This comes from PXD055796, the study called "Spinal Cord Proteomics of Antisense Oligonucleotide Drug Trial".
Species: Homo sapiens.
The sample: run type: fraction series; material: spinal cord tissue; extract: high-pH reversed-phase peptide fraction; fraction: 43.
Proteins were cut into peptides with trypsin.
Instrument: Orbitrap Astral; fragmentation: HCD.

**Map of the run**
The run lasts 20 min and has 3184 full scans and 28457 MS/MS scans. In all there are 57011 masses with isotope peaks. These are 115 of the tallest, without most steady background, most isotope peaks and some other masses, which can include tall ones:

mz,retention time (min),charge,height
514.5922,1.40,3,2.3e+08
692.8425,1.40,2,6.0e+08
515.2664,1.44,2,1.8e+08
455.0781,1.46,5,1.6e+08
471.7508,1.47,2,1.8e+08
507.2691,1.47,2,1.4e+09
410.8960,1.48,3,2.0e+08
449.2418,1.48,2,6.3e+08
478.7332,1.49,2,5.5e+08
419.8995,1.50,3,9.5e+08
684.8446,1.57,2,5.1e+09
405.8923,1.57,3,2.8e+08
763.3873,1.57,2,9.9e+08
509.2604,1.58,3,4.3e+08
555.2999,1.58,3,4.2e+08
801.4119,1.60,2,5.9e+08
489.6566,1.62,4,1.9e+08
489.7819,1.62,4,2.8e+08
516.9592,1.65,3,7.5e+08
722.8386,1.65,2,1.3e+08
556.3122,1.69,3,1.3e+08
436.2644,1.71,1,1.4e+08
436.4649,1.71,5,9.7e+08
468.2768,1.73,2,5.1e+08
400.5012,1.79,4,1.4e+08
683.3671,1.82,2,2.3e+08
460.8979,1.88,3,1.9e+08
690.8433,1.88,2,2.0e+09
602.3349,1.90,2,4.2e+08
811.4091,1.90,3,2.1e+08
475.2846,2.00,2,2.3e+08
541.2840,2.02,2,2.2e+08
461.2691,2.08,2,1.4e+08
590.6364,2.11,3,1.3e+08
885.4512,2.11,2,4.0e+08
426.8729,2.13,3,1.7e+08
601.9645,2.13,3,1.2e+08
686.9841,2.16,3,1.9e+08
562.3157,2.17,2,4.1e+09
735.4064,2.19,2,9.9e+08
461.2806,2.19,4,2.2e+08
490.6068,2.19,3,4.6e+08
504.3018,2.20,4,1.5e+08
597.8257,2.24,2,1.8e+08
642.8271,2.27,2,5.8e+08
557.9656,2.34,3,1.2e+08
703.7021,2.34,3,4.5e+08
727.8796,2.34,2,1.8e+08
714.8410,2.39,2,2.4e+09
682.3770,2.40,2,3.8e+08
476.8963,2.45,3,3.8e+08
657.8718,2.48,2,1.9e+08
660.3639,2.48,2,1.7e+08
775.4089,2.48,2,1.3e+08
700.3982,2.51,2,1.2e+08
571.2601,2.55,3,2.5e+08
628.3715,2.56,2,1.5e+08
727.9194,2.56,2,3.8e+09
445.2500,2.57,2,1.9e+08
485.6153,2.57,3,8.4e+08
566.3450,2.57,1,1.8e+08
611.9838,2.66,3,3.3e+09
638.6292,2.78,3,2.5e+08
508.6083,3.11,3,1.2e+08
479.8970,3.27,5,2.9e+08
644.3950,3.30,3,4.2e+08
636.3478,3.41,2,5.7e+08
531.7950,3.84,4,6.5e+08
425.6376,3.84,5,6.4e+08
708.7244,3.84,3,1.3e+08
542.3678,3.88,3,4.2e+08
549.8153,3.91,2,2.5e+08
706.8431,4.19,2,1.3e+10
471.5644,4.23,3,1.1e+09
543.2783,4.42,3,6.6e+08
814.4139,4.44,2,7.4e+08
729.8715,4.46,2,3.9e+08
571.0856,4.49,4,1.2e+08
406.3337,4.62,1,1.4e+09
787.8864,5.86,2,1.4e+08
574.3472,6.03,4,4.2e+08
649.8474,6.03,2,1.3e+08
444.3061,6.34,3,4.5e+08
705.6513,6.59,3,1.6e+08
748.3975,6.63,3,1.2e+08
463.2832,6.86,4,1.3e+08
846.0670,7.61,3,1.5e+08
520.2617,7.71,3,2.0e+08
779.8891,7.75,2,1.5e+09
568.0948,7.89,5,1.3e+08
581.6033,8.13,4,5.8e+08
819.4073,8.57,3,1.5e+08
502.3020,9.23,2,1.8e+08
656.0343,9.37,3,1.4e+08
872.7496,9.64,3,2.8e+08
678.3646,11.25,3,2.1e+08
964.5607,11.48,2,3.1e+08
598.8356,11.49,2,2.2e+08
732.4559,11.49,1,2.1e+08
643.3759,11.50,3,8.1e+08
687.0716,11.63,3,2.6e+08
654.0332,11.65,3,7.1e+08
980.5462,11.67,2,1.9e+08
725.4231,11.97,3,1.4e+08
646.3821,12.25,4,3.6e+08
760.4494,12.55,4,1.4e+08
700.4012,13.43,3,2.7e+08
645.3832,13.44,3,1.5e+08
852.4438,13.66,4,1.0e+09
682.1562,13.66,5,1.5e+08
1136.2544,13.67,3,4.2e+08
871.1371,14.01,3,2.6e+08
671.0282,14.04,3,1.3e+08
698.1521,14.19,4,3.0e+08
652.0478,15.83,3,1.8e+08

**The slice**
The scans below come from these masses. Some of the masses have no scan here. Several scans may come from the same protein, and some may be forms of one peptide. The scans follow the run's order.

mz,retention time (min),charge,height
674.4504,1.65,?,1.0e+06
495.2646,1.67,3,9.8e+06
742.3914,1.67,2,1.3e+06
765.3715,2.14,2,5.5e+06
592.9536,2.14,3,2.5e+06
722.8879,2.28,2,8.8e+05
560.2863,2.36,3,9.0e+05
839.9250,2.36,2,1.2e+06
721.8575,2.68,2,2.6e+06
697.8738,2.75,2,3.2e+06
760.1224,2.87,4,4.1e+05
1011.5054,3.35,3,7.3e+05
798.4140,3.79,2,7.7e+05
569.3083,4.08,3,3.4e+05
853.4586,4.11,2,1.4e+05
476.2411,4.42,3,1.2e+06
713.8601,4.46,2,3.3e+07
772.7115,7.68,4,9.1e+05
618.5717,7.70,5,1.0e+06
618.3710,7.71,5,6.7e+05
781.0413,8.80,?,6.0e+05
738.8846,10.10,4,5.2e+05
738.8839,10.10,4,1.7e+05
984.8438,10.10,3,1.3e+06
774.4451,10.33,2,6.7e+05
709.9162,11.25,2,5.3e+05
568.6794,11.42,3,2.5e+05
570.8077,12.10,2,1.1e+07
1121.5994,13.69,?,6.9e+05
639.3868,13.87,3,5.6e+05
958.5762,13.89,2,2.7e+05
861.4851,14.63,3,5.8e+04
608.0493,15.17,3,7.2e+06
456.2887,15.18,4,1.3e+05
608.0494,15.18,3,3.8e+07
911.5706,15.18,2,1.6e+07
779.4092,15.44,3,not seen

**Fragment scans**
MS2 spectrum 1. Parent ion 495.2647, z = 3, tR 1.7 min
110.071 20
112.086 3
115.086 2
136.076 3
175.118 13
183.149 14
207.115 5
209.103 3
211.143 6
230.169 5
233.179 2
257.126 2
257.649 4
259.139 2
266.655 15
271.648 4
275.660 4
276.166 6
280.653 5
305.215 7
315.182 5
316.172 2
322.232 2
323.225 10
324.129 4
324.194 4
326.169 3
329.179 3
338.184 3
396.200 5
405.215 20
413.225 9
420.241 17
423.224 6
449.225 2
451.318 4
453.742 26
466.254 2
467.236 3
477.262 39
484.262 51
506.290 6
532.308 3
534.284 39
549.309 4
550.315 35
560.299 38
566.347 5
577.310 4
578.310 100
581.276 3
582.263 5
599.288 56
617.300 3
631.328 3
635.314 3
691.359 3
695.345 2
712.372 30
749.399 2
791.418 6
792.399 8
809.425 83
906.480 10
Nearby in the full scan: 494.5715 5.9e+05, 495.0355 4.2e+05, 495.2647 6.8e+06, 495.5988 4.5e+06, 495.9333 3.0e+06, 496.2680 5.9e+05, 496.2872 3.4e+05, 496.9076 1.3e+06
Shortlist:
1. (+304.21)-DGTPPIDAHTR (confidence 0.99)
Source protein: Transforming growth factor-beta-induced protein ig-h3 (TGFBI, Q15582)
Assignments: 110.071 = imm. H; 112.086 = imm. R-17; 175.118 = y1; 183.149 = internal-PI-28; 207.115 = y3^2; 209.103 = internal-AH; 211.143 = internal-PI; 259.139 = y2-17; 276.166 = y2; 305.215 = intact tag; 324.129 = internal-DAH; 326.169 = internal-PID; 396.200 = y3-17; 405.215 = y7^2; 413.225 = y3; 420.241 = b1; 423.224 = internal-PPID; 453.742 = y8^2; 466.254 = y4-18; 467.236 = y4-17; 477.262 = b2; 484.262 = y4; 550.315 = a3; 560.299 = b3-18; 578.310 = b3; 581.276 = y5-18; 582.263 = y5-17; 599.288 = y5; 635.314 = internal-PIDAHT; 695.345 = y6-17; 712.372 = y6; 791.418 = y7-18; 792.399 = y7-17; 809.425 = y7; 906.480 = y8

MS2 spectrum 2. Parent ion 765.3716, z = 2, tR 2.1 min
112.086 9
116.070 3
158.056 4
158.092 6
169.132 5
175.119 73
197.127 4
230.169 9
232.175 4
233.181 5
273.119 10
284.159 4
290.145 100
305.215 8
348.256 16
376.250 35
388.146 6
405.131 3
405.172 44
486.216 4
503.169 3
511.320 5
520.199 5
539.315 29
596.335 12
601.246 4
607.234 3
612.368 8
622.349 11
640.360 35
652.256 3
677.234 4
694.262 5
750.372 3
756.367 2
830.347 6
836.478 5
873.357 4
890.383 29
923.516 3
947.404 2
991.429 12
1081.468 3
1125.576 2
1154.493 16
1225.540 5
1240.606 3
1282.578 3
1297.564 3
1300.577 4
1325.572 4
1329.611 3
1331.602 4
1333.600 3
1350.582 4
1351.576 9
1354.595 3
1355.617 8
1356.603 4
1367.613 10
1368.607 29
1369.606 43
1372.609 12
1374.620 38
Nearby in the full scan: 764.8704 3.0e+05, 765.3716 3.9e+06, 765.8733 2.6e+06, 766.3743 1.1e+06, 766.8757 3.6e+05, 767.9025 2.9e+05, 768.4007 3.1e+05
Shortlist:
1. (+304.21)-AYTPVSSDDDR (confidence 0.99)
Source protein: NADH-cytochrome b5 reductase 2 (CYB5R2, Q6BCY4)
Assignments: 112.086 = imm. R-17; 158.092 = y1-17; 169.132 = internal-PV-28; 175.119 = y1; 197.127 = internal-PV; 273.119 = y2-17; 284.159 = internal-PVS; 290.145 = y2; 305.215 = intact tag; 348.256 = a1; 376.250 = b1; 388.146 = y3-17; 405.172 = y3; 486.216 = internal-PVSSD; 503.169 = y4-17; 511.320 = a2; 520.199 = y4; 539.315 = b2; 601.246 = internal-PVSSDD; 607.234 = y5; 612.368 = a3; 622.349 = b3-18; 640.360 = b3; 677.234 = y6-17; 694.262 = y6; 756.367 = prec-18^2; 836.478 = b5; 873.357 = y8-17; 890.383 = y8; 923.516 = b6; 991.429 = y9; 1125.576 = b8; 1154.493 = y10; 1240.606 = b9; 1355.617 = b10

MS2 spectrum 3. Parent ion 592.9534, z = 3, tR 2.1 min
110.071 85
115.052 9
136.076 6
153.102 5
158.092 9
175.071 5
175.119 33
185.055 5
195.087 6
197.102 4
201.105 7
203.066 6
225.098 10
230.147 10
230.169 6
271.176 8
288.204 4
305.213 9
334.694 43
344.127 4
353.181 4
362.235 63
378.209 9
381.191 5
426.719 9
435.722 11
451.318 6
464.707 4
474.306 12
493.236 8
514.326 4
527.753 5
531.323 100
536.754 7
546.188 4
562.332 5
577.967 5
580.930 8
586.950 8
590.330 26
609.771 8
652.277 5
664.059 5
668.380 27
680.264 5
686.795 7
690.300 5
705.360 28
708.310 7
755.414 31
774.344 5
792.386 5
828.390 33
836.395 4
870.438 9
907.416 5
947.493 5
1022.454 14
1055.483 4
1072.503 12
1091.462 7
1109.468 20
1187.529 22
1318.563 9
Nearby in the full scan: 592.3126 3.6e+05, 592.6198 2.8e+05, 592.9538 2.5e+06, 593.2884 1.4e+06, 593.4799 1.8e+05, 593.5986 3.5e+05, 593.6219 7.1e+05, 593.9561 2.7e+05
Shortlist:
1. (+304.21)-GPMDSDDSHGSVLR (confidence 0.99)
Source protein: ATP-dependent (S)-NAD(P)H-hydrate dehydratase (NAXD, Q8IW45)
Assignments: 110.071 = imm. H; 158.092 = y1-17; 175.071 = internal-DS-28; 175.119 = y1; 185.055 = internal-DS-18; 195.087 = internal-HG; 197.102 = internal-SH-28; 203.066 = internal-DS; 225.098 = internal-SH; 271.176 = y2-17; 288.204 = y2; 305.213 = intact tag; 334.694 = y6^2; 344.127 = internal-PMD; 362.235 = b1; 378.209 = y7^2; 426.719 = y8-18^2; 435.722 = y8^2; 474.306 = y4; 493.236 = y9^2; 527.753 = y10-18^2; 531.323 = y5; 536.754 = y10^2; 546.188 = internal-PMDSD; 562.332 = a3; 586.950 = prec-18^3; 590.330 = b3; 652.277 = b10^2; 668.380 = y6; 686.795 = b11-18^2; 705.360 = b4; 708.310 = y13^2; 755.414 = y7; 792.386 = b5; 870.438 = y8; 907.416 = b6; 1022.454 = b7; 1055.483 = y10-17; 1072.503 = y10; 1091.462 = b8-18; 1109.468 = b8; 1187.529 = y11; 1318.563 = y12

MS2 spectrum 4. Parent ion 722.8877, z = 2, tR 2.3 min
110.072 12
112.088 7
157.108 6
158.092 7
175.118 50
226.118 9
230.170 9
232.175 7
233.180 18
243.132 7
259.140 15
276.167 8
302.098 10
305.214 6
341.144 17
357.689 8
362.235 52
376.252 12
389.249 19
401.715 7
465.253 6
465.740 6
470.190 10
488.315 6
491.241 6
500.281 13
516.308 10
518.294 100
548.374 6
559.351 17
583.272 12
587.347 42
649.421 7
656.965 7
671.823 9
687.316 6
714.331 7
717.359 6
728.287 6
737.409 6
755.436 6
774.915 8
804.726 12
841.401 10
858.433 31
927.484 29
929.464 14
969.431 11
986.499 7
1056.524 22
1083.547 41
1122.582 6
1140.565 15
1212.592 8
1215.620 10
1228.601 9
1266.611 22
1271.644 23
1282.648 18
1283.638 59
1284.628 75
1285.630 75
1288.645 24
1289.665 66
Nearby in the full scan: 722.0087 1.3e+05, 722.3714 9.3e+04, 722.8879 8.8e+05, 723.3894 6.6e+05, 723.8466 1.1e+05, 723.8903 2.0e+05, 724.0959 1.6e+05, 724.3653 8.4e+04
Shortlist:
1. (+304.21)-GPGAPAGDELTR (confidence 0.99)
Source protein: EMILIN-3 (EMILIN3, Q9NT22)
Assignments: 112.088 = imm. R-17; 157.108 = y1-18; 158.092 = y1-17; 175.118 = y1; 226.118 = internal-PGA; 243.132 = internal-EL; 259.140 = y2-17; 276.167 = y2; 302.098 = internal-GDE; 305.214 = intact tag; 341.144 = internal-PAGD; 362.235 = b1; 389.249 = y3; 470.190 = internal-PAGDE; 488.315 = a3; 500.281 = y4-18; 516.308 = b3; 518.294 = y4; 559.351 = a4; 583.272 = internal-PAGDEL; 587.347 = b4; 755.436 = b6; 841.401 = y8-17; 858.433 = y8; 927.484 = b8; 929.464 = y9; 986.499 = y10; 1056.524 = b9; 1083.547 = y11

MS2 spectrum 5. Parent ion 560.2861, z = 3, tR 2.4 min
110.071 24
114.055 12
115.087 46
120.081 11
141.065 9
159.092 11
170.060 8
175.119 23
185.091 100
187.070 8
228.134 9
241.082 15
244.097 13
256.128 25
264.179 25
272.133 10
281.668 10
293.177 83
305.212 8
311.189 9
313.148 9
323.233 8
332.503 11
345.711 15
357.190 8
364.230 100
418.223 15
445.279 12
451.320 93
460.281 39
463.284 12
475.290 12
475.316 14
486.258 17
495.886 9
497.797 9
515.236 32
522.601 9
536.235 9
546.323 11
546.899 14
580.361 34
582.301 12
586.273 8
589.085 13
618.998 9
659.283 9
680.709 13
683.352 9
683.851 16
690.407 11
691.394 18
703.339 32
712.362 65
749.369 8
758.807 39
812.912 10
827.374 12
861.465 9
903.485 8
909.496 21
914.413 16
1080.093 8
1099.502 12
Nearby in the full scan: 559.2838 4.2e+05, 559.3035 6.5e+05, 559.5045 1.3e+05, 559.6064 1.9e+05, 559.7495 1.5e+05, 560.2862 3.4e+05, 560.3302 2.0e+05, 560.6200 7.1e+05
Shortlist:
1. (+42.01)-AAAGWRDGSGQEK(+304.21) (confidence 0.99)
Source protein: Ras-related protein R-Ras2 (RRAS2, P62070)
Assignments: 114.055 = b1; 159.092 = imm. W; 185.091 = b2; 228.134 = a3; 256.128 = b3; 305.212 = intact tag; 313.148 = b4; 345.711 = y3-18^2; 418.223 = y5-17^2; 451.320 = y1; 515.236 = internal-GWRD; 522.601 = y12^3; 580.361 = y2; 582.301 = y8-17^2; 683.851 = y9^2; 690.407 = y3-18; 691.394 = y3-17; 712.362 = y10^2; 827.374 = b8; 909.496 = y6; 914.413 = b9; 1099.502 = b11

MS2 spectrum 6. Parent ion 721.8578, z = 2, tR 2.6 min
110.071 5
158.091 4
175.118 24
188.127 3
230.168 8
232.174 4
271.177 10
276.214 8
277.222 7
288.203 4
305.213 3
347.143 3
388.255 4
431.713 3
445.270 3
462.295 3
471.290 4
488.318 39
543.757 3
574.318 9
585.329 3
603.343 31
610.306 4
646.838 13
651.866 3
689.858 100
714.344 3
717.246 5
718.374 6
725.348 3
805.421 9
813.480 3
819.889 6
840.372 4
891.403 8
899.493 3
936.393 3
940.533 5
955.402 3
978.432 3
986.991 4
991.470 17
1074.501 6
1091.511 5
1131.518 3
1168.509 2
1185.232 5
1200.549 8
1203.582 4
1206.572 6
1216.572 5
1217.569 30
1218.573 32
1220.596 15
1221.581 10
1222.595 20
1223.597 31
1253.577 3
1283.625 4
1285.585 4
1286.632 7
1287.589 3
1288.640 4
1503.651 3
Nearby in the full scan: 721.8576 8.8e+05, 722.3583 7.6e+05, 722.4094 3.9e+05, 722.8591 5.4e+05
Shortlist:
1. (+304.21)-M(+15.99)GESDDSILR (confidence 0.99)
Source protein: Small ribosomal subunit protein eS21 (RPS21, P63220)
Assignments: 158.091 = y1-17; 175.118 = y1; 271.177 = y2-17; 288.203 = y2; 305.213 = intact tag; 445.270 = b2-64; 471.290 = y4-17; 488.318 = y4; 574.318 = b3-64; 585.329 = y5-18; 603.343 = y5; 689.858 = prec-64^2; 718.374 = y6; 725.348 = b4; 840.372 = b5; 891.403 = b6-64; 955.402 = b6; 978.432 = b7-64; 991.470 = y9; 1091.511 = b8-64

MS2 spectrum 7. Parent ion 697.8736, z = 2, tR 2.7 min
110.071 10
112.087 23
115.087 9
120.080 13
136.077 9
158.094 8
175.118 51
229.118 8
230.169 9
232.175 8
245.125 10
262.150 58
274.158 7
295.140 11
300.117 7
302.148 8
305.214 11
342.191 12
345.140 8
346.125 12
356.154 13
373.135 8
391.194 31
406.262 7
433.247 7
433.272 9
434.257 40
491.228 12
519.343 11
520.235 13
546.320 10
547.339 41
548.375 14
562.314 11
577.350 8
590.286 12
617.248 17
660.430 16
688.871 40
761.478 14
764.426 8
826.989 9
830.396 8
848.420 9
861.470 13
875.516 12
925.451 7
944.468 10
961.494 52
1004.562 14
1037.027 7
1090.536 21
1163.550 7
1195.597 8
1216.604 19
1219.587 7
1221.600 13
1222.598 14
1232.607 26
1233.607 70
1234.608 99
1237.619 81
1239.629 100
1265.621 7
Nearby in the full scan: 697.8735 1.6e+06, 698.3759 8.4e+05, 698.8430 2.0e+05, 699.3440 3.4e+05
Shortlist:
1. (+304.21)-EILTNEESR (confidence 0.99)
Source protein: DnaJ homolog subfamily C member 12 (DNAJC12, Q9UKB3)
Assignments: 112.087 = imm. R-17; 158.094 = y1-17; 175.118 = y1; 245.125 = y2-17; 262.150 = y2; 305.214 = intact tag; 345.140 = internal-TNE; 346.125 = internal-EES; 373.135 = internal-NEE; 391.194 = y3; 406.262 = a1; 434.257 = b1; 519.343 = a2; 520.235 = y4; 547.339 = b2; 617.248 = y5-17; 660.430 = b3; 688.871 = prec-18^2; 761.478 = b4; 830.396 = y7-18; 848.420 = y7; 875.516 = b5; 944.468 = y8-17; 961.494 = y8; 1004.562 = b6

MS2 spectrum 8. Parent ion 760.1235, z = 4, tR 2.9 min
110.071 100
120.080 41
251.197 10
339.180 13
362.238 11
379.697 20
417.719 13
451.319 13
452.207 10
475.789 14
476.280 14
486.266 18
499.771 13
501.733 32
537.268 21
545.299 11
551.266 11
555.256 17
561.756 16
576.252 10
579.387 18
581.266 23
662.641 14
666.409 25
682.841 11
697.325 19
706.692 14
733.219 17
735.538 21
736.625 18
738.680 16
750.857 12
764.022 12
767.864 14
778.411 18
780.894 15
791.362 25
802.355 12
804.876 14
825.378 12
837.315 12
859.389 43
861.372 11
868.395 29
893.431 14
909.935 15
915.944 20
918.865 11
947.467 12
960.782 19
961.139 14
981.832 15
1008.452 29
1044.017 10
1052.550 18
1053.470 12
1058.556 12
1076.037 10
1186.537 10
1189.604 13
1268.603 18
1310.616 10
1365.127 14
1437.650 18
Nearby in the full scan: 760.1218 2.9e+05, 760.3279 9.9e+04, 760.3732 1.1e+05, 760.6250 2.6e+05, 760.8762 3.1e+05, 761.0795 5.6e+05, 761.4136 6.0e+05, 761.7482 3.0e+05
Shortlist:
1. (+304.21)-GNSDQDSFLHENSLHQEESQK(+304.21) (confidence 0.99)
Source protein: Oxidation resistance protein 1 (OXR1, Q8N573)
Assignments: 110.071 = imm. H; 120.080 = imm. F; 362.238 = b1; 451.319 = y1; 476.280 = b2; 545.299 = b3-18; 579.387 = y2; 662.641 = b15^3; 666.409 = y3; 767.864 = b11^2; 791.362 = b18^3; 859.389 = b13-18^2; 868.395 = b13^2; 915.944 = b14-18^2; 1008.452 = b7; 1052.550 = y6; 1186.537 = b18^2; 1189.604 = y7; 1268.603 = b9

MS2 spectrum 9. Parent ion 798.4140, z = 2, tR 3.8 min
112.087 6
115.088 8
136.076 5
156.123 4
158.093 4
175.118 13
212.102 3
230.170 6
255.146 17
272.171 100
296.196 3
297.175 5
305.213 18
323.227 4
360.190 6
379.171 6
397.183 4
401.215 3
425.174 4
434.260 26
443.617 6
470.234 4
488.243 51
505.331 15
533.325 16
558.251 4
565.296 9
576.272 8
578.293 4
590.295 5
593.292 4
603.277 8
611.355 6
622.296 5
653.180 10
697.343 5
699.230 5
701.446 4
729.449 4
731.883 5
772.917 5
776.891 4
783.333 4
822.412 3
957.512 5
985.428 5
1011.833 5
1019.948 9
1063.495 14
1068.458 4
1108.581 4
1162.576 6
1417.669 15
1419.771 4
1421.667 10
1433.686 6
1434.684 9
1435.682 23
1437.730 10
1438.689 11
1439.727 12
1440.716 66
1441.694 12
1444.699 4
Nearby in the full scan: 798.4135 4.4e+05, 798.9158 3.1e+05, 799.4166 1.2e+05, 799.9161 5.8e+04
Shortlist:
1. (+304.21)-EVPVYTDSEPR (confidence 0.99)
Source protein: Constitutive coactivator of peroxisome proliferator-activated receptor gamma (FAM120B, Q96EK7)
Assignments: 112.087 = imm. R-17; 136.076 = imm. Y; 158.093 = y1-17; 175.118 = y1; 255.146 = y2-17; 272.171 = y2; 296.196 = internal-VPV; 305.213 = intact tag; 360.190 = internal-PVY; 401.215 = y3; 434.260 = b1; 470.234 = y4-18; 488.243 = y4; 505.331 = a2; 533.325 = b2; 603.277 = y5; 701.446 = a4; 729.449 = b4; 1063.495 = y9; 1108.581 = b7; 1162.576 = y10

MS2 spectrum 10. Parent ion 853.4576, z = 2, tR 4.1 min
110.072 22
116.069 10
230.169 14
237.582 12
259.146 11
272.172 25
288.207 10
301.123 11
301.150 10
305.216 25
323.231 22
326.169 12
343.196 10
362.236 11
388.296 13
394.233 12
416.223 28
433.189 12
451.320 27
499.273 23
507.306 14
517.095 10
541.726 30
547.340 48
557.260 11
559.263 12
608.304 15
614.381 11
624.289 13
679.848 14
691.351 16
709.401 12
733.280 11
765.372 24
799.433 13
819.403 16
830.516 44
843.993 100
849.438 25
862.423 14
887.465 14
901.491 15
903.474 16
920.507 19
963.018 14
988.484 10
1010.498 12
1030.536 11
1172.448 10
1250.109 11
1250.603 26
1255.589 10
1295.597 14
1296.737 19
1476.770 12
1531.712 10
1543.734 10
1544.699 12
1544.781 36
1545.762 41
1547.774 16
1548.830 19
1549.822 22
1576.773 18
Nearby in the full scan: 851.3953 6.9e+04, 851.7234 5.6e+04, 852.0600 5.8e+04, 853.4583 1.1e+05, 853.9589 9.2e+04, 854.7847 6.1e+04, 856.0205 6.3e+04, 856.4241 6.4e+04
Shortlist:
1. (+304.21)-ELEEETGYK(+304.21) (confidence 0.90)
Source protein: ADP-sugar pyrophosphatase (NUDT5, Q9UKK9)
Assignments: 305.216 = intact tag; 451.320 = y1; 547.340 = b2; 614.381 = y2; 901.491 = y5; 1030.536 = y6; 1255.589 = b8

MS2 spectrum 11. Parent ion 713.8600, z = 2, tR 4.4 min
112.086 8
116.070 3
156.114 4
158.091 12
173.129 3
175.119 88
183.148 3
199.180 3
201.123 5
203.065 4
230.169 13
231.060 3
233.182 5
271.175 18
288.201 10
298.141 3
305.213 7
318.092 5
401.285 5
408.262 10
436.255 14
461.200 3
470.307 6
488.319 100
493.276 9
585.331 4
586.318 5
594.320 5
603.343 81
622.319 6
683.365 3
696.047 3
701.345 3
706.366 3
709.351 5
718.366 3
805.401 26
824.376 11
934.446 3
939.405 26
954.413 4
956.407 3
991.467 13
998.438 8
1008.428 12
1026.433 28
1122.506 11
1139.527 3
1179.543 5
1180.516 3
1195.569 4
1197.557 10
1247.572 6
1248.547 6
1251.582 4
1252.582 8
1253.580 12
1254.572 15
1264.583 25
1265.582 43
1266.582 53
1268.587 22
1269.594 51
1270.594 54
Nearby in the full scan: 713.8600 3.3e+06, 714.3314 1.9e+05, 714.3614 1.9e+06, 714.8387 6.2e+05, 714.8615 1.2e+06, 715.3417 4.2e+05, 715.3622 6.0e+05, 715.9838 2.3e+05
Compared with scan 6, this peptide measures about 16.00 Da lighter. Shared peaks include scan 6's y1, y2, y4, y5, y6 and y9. Shifted by that mass: that scan's b4 to 709.351, b5 to 824.376, b6 to 939.405.
Shortlist:
1. (+304.21)-MGESDDSILR (confidence 0.99)
Source protein: Small ribosomal subunit protein eS21 (RPS21, P63220)
Assignments: 112.086 = imm. R-17; 158.091 = y1-17; 173.129 = internal-SI-28; 175.119 = y1; 201.123 = internal-SI; 203.065 = internal-SD; 231.060 = internal-DD; 271.175 = y2-17; 288.201 = y2; 305.213 = intact tag; 318.092 = internal-SDD; 401.285 = y3; 408.262 = a1; 436.255 = b1; 470.307 = y4-18; 488.319 = y4; 493.276 = b2; 585.331 = y5-18; 586.318 = y5-17; 594.320 = a3; 603.343 = y5; 622.319 = b3; 701.345 = y6-17; 709.351 = b4; 718.366 = y6; 805.401 = y7; 824.376 = b5; 934.446 = y8; 939.405 = b6; 991.467 = y9; 998.438 = a7; 1008.428 = b7-18; 1026.433 = b7; 1139.527 = b8

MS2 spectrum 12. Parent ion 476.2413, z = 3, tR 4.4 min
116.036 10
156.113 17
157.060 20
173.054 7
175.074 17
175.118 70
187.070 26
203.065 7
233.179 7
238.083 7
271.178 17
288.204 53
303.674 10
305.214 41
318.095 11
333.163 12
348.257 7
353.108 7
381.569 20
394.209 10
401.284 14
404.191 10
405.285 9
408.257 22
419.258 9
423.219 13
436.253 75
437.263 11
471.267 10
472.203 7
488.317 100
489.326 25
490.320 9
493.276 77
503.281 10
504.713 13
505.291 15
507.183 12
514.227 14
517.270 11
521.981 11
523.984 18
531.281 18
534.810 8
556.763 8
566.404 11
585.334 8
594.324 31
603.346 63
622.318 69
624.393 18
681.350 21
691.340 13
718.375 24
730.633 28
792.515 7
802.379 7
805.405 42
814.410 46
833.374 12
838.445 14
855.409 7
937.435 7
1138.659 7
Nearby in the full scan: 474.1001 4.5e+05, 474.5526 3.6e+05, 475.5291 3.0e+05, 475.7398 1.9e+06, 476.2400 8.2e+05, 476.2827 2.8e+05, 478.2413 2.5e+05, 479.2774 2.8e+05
Same neutral mass as scan 11, at another charge and at about the same time. The peaks in common include scan 11's b3, y1, y2, y3, y4, y5, y6 and y7.
Shortlist:
1. (+304.21)-MGESDDSILR (confidence 0.99)
Source protein: Small ribosomal subunit protein eS21 (RPS21, P63220)
Assignments: 175.118 = y1; 187.070 = internal-GE; 203.065 = internal-SD; 271.178 = y2-17; 288.204 = y2; 305.214 = intact tag; 318.095 = internal-SDD; 401.284 = y3; 408.257 = a1; 436.253 = b1; 488.317 = y4; 493.276 = b2; 585.334 = y5-18; 594.324 = a3; 603.346 = y5; 622.318 = b3; 691.340 = b4-18; 718.375 = y6; 805.405 = y7

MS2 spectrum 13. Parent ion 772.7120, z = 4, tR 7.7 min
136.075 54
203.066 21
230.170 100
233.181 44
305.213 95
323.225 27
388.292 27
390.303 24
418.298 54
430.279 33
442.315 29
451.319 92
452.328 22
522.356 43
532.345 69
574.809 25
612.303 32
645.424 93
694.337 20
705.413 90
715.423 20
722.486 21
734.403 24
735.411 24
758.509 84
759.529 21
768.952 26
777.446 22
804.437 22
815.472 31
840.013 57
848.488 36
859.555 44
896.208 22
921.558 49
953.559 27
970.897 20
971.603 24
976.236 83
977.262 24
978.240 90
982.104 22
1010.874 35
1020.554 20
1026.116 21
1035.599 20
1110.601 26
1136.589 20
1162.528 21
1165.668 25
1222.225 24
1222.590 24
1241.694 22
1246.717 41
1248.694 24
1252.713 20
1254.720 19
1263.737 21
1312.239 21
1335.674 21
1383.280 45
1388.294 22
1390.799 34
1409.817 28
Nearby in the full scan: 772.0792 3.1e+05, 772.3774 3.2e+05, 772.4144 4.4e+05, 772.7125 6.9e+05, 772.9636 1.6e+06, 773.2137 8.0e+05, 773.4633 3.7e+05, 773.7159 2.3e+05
Shortlist:
1. (+304.21)-LNLLTC(+57.02)QVK(+304.21)PNAEDK(+304.21)K(+304.21) (confidence 0.99)
Source protein: Arf-GAP with SH3 domain, ANK repeat and PH domain-containing protein 1 (ASAP1, Q9ULH1)
Assignments: 305.213 = intact tag; 390.303 = a1; 418.298 = b1; 442.315 = y2^2; 451.319 = y1; 532.345 = b2; 645.424 = b3; 705.413 = y7^2; 758.509 = b4; 777.446 = y12^3; 840.013 = b9^2; 859.555 = b5; 921.558 = y8^2; 1026.116 = y10-18^2; 1165.668 = y12^2; 1222.225 = y13^2; 1246.717 = b8; 1409.817 = y7

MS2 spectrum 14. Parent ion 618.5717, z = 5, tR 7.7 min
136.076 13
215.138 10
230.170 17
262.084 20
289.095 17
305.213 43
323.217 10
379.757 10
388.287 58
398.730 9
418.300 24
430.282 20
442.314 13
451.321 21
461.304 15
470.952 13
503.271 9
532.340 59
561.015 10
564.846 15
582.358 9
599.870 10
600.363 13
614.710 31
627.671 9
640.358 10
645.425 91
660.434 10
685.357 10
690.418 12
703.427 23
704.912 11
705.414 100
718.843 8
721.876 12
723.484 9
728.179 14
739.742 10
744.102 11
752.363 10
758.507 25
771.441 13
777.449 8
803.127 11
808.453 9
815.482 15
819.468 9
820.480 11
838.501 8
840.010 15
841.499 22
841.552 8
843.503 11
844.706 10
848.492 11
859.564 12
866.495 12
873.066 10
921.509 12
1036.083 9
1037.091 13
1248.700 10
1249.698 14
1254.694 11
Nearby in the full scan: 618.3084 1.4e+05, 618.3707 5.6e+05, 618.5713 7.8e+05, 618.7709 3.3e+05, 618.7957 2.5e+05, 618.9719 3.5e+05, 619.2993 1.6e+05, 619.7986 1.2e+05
Shortlist:
1. (+304.21)-LNLLTC(+57.02)QVK(+304.21)PNAEDK(+304.21)K(+304.21) with an M+1 precursor (confidence 0.99)
Source protein: Arf-GAP with SH3 domain, ANK repeat and PH domain-containing protein 1 (ASAP1, Q9ULH1)
Assignments: 305.213 = intact tag; 418.300 = b1; 442.314 = y2^2; 451.321 = y1; 532.340 = b2; 599.870 = y5^2; 614.710 = y8^3; 645.425 = b3; 660.434 = internal-QVK(+304.21); 690.418 = y10^3; 705.414 = y7^2; 758.507 = b4; 777.449 = y12^3; 840.010 = b9^2; 841.552 = b5-18; 859.564 = b5; 1037.091 = b13-17^2

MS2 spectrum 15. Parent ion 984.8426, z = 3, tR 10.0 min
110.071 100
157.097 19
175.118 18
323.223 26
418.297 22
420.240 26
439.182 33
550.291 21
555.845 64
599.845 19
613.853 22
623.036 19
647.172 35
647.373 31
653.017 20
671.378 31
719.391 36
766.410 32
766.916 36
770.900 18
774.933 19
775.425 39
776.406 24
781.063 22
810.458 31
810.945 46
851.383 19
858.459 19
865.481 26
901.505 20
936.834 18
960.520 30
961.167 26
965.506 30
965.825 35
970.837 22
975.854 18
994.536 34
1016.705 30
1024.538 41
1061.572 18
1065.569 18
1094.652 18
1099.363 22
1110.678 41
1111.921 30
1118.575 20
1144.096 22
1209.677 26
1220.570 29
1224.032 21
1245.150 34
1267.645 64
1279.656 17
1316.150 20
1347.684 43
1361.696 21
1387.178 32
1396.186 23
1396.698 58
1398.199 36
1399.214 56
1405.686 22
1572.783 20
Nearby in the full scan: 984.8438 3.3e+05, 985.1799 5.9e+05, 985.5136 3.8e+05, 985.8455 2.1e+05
Shortlist:
1. (+304.21)-DLGEGEEGELAPPEDLLGRPQALSR (confidence 0.90)
Source protein: Reticulophagy regulator 2 (RETREG2, Q8NC44)
Assignments: 175.118 = y1; 420.240 = b1; 439.182 = internal-PPED; 555.845 = y10^2; 671.378 = y6; 719.391 = b4; 766.410 = y14-17^2; 766.916 = y14-17^2 isotope; 774.933 = y14^2; 776.406 = b5; 810.458 = y15^2; 858.459 = y16-17^2; 1024.538 = y19^2; 1110.678 = y10; 1220.570 = b9; 1245.150 = b21-18^2

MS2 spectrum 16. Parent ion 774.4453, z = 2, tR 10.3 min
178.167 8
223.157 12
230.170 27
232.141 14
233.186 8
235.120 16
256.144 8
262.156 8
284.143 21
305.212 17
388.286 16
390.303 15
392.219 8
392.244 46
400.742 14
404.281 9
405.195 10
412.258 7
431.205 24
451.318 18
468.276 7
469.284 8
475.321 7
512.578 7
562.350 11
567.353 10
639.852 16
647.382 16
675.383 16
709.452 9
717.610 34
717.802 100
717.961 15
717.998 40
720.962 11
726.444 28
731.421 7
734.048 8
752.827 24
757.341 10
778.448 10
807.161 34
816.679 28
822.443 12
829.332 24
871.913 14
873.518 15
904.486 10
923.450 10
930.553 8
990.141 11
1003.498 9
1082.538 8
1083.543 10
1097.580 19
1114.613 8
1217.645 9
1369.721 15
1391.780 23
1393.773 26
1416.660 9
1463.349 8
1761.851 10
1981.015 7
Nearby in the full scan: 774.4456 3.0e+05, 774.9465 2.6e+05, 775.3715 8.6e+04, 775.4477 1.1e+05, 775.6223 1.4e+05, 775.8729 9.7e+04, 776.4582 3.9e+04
Shortlist:
1. (+304.21)-SPWFFQK(+304.21) (confidence 0.85)
2. something else (confidence 0.15)
Source protein: Constitutive coactivator of peroxisome proliferator-activated receptor gamma (FAM120B, Q96EK7)
Assignments: 305.212 = intact tag; 392.244 = b1; 451.318 = y1; 562.350 = y2-17; 647.382 = a3; 675.383 = b3; 726.444 = y3; 822.443 = b4; 873.518 = y4; 1097.580 = b6

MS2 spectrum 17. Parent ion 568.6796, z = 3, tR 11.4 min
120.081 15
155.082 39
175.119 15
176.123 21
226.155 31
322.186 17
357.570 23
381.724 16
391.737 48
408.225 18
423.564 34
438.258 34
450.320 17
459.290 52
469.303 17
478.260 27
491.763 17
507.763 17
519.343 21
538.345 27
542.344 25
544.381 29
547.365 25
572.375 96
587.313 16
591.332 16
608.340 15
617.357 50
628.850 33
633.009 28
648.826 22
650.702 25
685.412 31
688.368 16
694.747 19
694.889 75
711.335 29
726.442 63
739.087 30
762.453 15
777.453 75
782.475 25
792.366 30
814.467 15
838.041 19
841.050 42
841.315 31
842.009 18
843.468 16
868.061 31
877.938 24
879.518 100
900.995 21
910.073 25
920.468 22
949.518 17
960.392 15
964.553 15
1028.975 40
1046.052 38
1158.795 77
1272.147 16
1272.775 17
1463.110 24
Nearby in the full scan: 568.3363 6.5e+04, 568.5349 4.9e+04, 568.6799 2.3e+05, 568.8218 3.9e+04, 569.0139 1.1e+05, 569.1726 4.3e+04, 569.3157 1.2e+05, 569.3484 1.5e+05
Shortlist:
1. (+304.21)-PGLPGVPPFLLHR (confidence 0.99)
Source protein: Putative hydrolase DDAH2 (DDAH2, O95865)
Assignments: 120.081 = imm. F; 175.119 = y1; 391.737 = y6^2; 459.290 = b2; 538.345 = y4; 544.381 = a3; 572.375 = b3; 685.412 = y5; 726.442 = b5; 782.475 = y6; 879.518 = y7

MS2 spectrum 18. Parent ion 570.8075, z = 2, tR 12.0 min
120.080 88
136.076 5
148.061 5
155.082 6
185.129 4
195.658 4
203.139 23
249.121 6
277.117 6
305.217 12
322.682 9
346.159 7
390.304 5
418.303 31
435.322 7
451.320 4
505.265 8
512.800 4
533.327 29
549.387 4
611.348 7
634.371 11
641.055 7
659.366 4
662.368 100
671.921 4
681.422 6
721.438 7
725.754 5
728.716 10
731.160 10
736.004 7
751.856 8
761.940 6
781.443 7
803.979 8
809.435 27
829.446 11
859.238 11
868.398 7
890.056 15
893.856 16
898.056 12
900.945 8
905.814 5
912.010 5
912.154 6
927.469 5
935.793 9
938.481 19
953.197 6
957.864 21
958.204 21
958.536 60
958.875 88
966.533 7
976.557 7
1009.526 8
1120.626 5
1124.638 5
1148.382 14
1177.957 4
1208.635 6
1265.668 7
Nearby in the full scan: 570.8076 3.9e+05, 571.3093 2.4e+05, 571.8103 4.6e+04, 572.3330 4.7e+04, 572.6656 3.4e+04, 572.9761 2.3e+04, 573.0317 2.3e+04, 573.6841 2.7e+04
Shortlist:
1. (+304.21)-IDEFEAL (confidence 0.90)
2. (+304.21)-LDEFEAL (confidence 0.05)
Mass alone cannot separate the I and L versions.
Source protein: Ezrin (EZR, P15311) (or a close relative)
Assignments (first sequence): 120.080 = imm. F; 185.129 = y2-18; 203.139 = y2; 305.217 = intact tag; 390.304 = a1; 418.303 = b1; 533.327 = b2; 634.371 = a3; 662.368 = b3; 781.443 = a4; 809.435 = b4; 938.481 = b5; 1009.526 = b6

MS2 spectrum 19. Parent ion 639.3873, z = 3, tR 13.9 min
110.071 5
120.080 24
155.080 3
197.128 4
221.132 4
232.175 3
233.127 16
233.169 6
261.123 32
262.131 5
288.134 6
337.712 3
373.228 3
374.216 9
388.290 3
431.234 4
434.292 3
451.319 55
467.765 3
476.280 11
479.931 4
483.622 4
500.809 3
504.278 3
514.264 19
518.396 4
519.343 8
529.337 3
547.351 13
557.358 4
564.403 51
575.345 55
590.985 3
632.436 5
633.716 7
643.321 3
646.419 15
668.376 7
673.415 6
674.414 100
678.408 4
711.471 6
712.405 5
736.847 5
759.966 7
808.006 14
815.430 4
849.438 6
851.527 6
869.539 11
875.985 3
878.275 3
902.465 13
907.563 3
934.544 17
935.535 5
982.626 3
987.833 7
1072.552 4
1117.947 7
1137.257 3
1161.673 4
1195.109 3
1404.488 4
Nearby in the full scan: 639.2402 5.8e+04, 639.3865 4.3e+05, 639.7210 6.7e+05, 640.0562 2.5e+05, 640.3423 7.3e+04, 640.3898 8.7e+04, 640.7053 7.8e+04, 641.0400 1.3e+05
Shortlist:
1. (+304.21)-GGGVVPYLGTFLK(+304.21) (confidence 0.99)
Source protein: Ral guanine nucleotide dissociation stimulator-like 2 (RGL2, O15211)
Assignments: 120.080 = imm. F; 197.128 = internal-VP; 233.127 = internal-PY-28; 261.123 = internal-PY; 434.292 = y1-17; 451.319 = y1; 476.280 = b3; 547.351 = a4; 564.403 = y2; 575.345 = b4; 633.716 = prec-17^3; 646.419 = a5; 674.414 = b5; 711.471 = y3; 851.527 = y5-18; 869.539 = y5; 982.626 = y6

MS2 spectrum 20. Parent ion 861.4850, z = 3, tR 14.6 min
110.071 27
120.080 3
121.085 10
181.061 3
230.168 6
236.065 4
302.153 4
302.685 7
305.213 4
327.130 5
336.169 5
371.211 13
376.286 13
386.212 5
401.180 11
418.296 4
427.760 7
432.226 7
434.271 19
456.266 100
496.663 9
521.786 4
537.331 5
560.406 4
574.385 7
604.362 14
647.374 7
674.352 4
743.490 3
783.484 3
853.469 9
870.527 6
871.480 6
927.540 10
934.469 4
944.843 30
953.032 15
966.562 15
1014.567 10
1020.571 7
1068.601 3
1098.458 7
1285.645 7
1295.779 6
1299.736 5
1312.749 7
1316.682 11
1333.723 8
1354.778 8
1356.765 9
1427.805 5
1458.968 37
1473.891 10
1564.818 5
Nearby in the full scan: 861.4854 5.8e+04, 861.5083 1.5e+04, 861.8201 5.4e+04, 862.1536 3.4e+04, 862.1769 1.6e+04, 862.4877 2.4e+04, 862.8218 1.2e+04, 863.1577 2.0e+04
Shortlist:
1. (+304.21)-LADHLGMIAGGTGITPMLQLIR (confidence 0.90)
Source protein: NADH-cytochrome b5 reductase 2 (CYB5R2, Q6BCY4)
Assignments: 110.071 = imm. H; 302.153 = internal-LGM; 305.213 = intact tag; 371.211 = b4^2; 418.296 = b1; 427.760 = b5^2; 456.266 = b6^2; 521.786 = b7^2; 604.362 = b3; 870.527 = y7; 1299.736 = y12; 1356.765 = y13; 1427.805 = y14

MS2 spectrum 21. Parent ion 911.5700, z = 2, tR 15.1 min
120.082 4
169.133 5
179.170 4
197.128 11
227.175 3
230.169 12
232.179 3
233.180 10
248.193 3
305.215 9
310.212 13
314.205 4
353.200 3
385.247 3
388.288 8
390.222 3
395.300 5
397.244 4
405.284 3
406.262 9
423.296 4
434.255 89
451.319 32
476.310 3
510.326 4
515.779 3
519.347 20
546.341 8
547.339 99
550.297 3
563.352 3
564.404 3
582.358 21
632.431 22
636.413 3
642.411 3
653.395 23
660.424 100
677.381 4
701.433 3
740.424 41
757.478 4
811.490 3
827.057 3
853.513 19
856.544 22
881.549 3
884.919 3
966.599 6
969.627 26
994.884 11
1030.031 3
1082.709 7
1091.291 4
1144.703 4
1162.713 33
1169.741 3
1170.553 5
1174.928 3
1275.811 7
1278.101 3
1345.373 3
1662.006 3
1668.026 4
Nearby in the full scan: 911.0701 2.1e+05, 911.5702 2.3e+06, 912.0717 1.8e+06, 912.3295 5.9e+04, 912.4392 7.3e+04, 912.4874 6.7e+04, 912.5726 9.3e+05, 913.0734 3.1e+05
Shortlist:
1. (+304.21)-ELLPVLISAMK(+304.21) (confidence 0.99)
Source protein: Vinculin (VCL, P18206)
Assignments: 169.133 = internal-PV-28; 197.128 = internal-PV; 227.175 = internal-LL; 305.215 = intact tag; 310.212 = internal-LPV; 314.205 = internal-LIS; 406.262 = a1; 423.296 = internal-LLPV; 434.255 = b1; 451.319 = y1; 510.326 = internal-PVLIS; 519.347 = a2; 547.339 = b2; 582.358 = y2; 632.431 = a3; 642.411 = b3-18; 653.395 = y3; 660.424 = b3; 740.424 = y4; 757.478 = b4; 853.513 = y5; 856.544 = b5; 966.599 = y6; 969.627 = b6; 1082.709 = b7; 1144.703 = y8-18; 1162.713 = y8; 1169.741 = b8; 1275.811 = y9

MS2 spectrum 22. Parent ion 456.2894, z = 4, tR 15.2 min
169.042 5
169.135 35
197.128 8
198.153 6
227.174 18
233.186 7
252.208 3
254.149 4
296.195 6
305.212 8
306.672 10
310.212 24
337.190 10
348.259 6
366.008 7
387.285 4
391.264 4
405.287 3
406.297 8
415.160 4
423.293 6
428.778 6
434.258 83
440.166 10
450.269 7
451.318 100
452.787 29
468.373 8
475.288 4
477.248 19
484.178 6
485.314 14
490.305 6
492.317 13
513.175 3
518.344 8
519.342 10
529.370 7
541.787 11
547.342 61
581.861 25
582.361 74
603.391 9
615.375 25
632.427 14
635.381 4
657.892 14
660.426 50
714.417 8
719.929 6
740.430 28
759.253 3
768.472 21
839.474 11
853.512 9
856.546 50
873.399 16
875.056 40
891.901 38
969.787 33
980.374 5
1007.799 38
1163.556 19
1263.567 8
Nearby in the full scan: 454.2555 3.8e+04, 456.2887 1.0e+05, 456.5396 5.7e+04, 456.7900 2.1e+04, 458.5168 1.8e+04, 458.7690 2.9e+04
Same neutral mass as scan 21, at another charge and at about the same time. The peaks in common include that scan's b1, b2, b3, b5, y1, y2, y4 and y5.
Shortlist:
1. (+304.21)-ELLPVLISAMK(+304.21) (confidence 0.99)
Source protein: Vinculin (VCL, P18206)
Assignments: 169.135 = internal-PV-28; 197.128 = internal-PV; 227.174 = internal-LL; 310.212 = internal-LPV; 423.293 = internal-LLPV; 434.258 = b1; 451.318 = y1; 475.288 = y6-17^2; 519.342 = a2; 547.342 = b2; 581.861 = y8^2; 582.361 = y2; 632.427 = a3; 660.426 = b3; 740.430 = y4; 853.512 = y5; 856.546 = b5

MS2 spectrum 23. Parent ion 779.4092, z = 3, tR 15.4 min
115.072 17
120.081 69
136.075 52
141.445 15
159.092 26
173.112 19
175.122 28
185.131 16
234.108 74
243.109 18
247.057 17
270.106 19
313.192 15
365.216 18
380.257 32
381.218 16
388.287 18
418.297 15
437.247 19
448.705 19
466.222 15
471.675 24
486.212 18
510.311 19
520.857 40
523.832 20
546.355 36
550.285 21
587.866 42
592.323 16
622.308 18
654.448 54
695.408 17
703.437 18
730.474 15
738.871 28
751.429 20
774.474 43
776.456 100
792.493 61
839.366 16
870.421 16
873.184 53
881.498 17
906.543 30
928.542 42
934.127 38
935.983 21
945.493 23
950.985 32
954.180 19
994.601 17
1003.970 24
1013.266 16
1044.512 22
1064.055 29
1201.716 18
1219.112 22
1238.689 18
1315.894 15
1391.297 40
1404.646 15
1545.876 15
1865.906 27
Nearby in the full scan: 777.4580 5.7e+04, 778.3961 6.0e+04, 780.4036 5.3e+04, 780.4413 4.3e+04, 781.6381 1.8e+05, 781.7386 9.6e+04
Shortlist:
1. (+304.21)-LFEWLIAPMPPDHFYR (confidence 0.50)
2. (+304.21)-PVLSARNSMMFGHLSPMR with an M+1 precursor (confidence 0.05)
3. something else (confidence 0.45)
The fragments do not clearly separate these candidates.
Source protein: Ribosomal oxygenase 1 (RIOX1, Q9H6W3), if the peptide is right
Assignments (first sequence): 120.081 = imm. F; 136.075 = imm. Y; 159.092 = imm. W; 175.122 = y1; 418.297 = b1; 466.222 = y7^2; 622.308 = y4

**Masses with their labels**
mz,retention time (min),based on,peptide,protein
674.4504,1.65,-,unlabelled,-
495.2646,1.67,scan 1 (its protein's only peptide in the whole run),(+304.21)-DGTPPIDAHTR,TGFBI (rests on one peptide)
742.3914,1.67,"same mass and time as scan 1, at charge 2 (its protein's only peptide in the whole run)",(+304.21)-DGTPPIDAHTR,TGFBI (rests on one peptide)
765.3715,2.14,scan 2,(+304.21)-AYTPVSSDDDR,CYB5R2
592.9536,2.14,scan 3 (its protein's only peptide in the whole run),(+304.21)-GPMDSDDSHGSVLR,NAXD (rests on one peptide)
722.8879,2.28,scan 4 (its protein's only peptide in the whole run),(+304.21)-GPGAPAGDELTR,EMILIN3 (rests on one peptide)
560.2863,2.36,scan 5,(+42.01)-AAAGWRDGSGQEK(+304.21),RRAS2
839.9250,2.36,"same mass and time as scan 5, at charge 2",(+42.01)-AAAGWRDGSGQEK(+304.21),RRAS2
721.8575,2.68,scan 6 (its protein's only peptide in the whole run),(+304.21)-M(+15.99)GESDDSILR,RPS21 (rests on one peptide)
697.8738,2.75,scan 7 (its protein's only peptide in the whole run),(+304.21)-EILTNEESR,DNAJC12 (rests on one peptide)
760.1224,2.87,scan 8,(+304.21)-GNSDQDSFLHENSLHQEESQK(+304.21),OXR1
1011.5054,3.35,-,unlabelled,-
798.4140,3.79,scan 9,(+304.21)-EVPVYTDSEPR,FAM120B
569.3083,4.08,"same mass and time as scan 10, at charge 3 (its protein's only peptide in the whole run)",(+304.21)-ELEEETGYK(+304.21),NUDT5 (rests on one peptide)
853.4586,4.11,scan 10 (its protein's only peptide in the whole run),(+304.21)-ELEEETGYK(+304.21),NUDT5 (rests on one peptide)
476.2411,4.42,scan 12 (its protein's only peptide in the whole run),(+304.21)-MGESDDSILR,RPS21 (rests on one peptide)
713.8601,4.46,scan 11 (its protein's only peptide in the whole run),(+304.21)-MGESDDSILR,RPS21 (rests on one peptide)
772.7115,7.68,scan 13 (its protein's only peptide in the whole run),(+304.21)-LNLLTC(+57.02)QVK(+304.21)PNAEDK(+304.21)K(+304.21),ASAP1 (rests on one peptide)
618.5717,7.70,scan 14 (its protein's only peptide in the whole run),(+304.21)-LNLLTC(+57.02)QVK(+304.21)PNAEDK(+304.21)K(+304.21) with an M+1 precursor,ASAP1 (rests on one peptide)
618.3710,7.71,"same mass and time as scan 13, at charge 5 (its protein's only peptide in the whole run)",(+304.21)-LNLLTC(+57.02)QVK(+304.21)PNAEDK(+304.21)K(+304.21),ASAP1 (rests on one peptide)
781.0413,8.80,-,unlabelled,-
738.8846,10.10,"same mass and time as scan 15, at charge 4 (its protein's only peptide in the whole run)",(+304.21)-DLGEGEEGELAPPEDLLGRPQALSR,RETREG2 (rests on one peptide)
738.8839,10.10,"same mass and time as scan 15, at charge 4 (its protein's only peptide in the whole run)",(+304.21)-DLGEGEEGELAPPEDLLGRPQALSR,RETREG2 (rests on one peptide)
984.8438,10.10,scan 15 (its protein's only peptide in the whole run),(+304.21)-DLGEGEEGELAPPEDLLGRPQALSR,RETREG2 (rests on one peptide)
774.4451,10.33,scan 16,(+304.21)-SPWFFQK(+304.21),FAM120B
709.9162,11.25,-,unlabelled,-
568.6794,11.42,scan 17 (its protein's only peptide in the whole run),(+304.21)-PGLPGVPPFLLHR,DDAH2 (rests on one peptide)
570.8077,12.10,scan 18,(+304.21)-IDEFEAL,EZR (or a close relative)
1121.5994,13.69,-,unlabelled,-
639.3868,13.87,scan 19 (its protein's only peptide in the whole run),(+304.21)-GGGVVPYLGTFLK(+304.21),RGL2 (rests on one peptide)
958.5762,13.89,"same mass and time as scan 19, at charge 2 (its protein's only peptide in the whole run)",(+304.21)-GGGVVPYLGTFLK(+304.21),RGL2 (rests on one peptide)
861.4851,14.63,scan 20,(+304.21)-LADHLGMIAGGTGITPMLQLIR,CYB5R2
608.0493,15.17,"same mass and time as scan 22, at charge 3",(+304.21)-ELLPVLISAMK(+304.21),VCL
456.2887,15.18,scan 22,(+304.21)-ELLPVLISAMK(+304.21),VCL
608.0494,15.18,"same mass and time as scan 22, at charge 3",(+304.21)-ELLPVLISAMK(+304.21),VCL
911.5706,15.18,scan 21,(+304.21)-ELLPVLISAMK(+304.21),VCL
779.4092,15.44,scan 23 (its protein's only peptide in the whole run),(+304.21)-LFEWLIAPMPPDHFYR (uncertain),"RIOX1, if the peptide is right (rests on one peptide)"

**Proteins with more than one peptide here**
- Scans 2 and 20: 2 peptides of NADH-cytochrome b5 reductase 2 (CYB5R2, Q6BCY4). These scans cover residues 68-78 and 146-167 of its 276 residues.
- Scans 9 and 16: 2 peptides of Constitutive coactivator of peroxisome proliferator-activated receptor gamma (FAM120B, Q96EK7). These scans cover residues 311-317 and 364-374 of its 910 residues.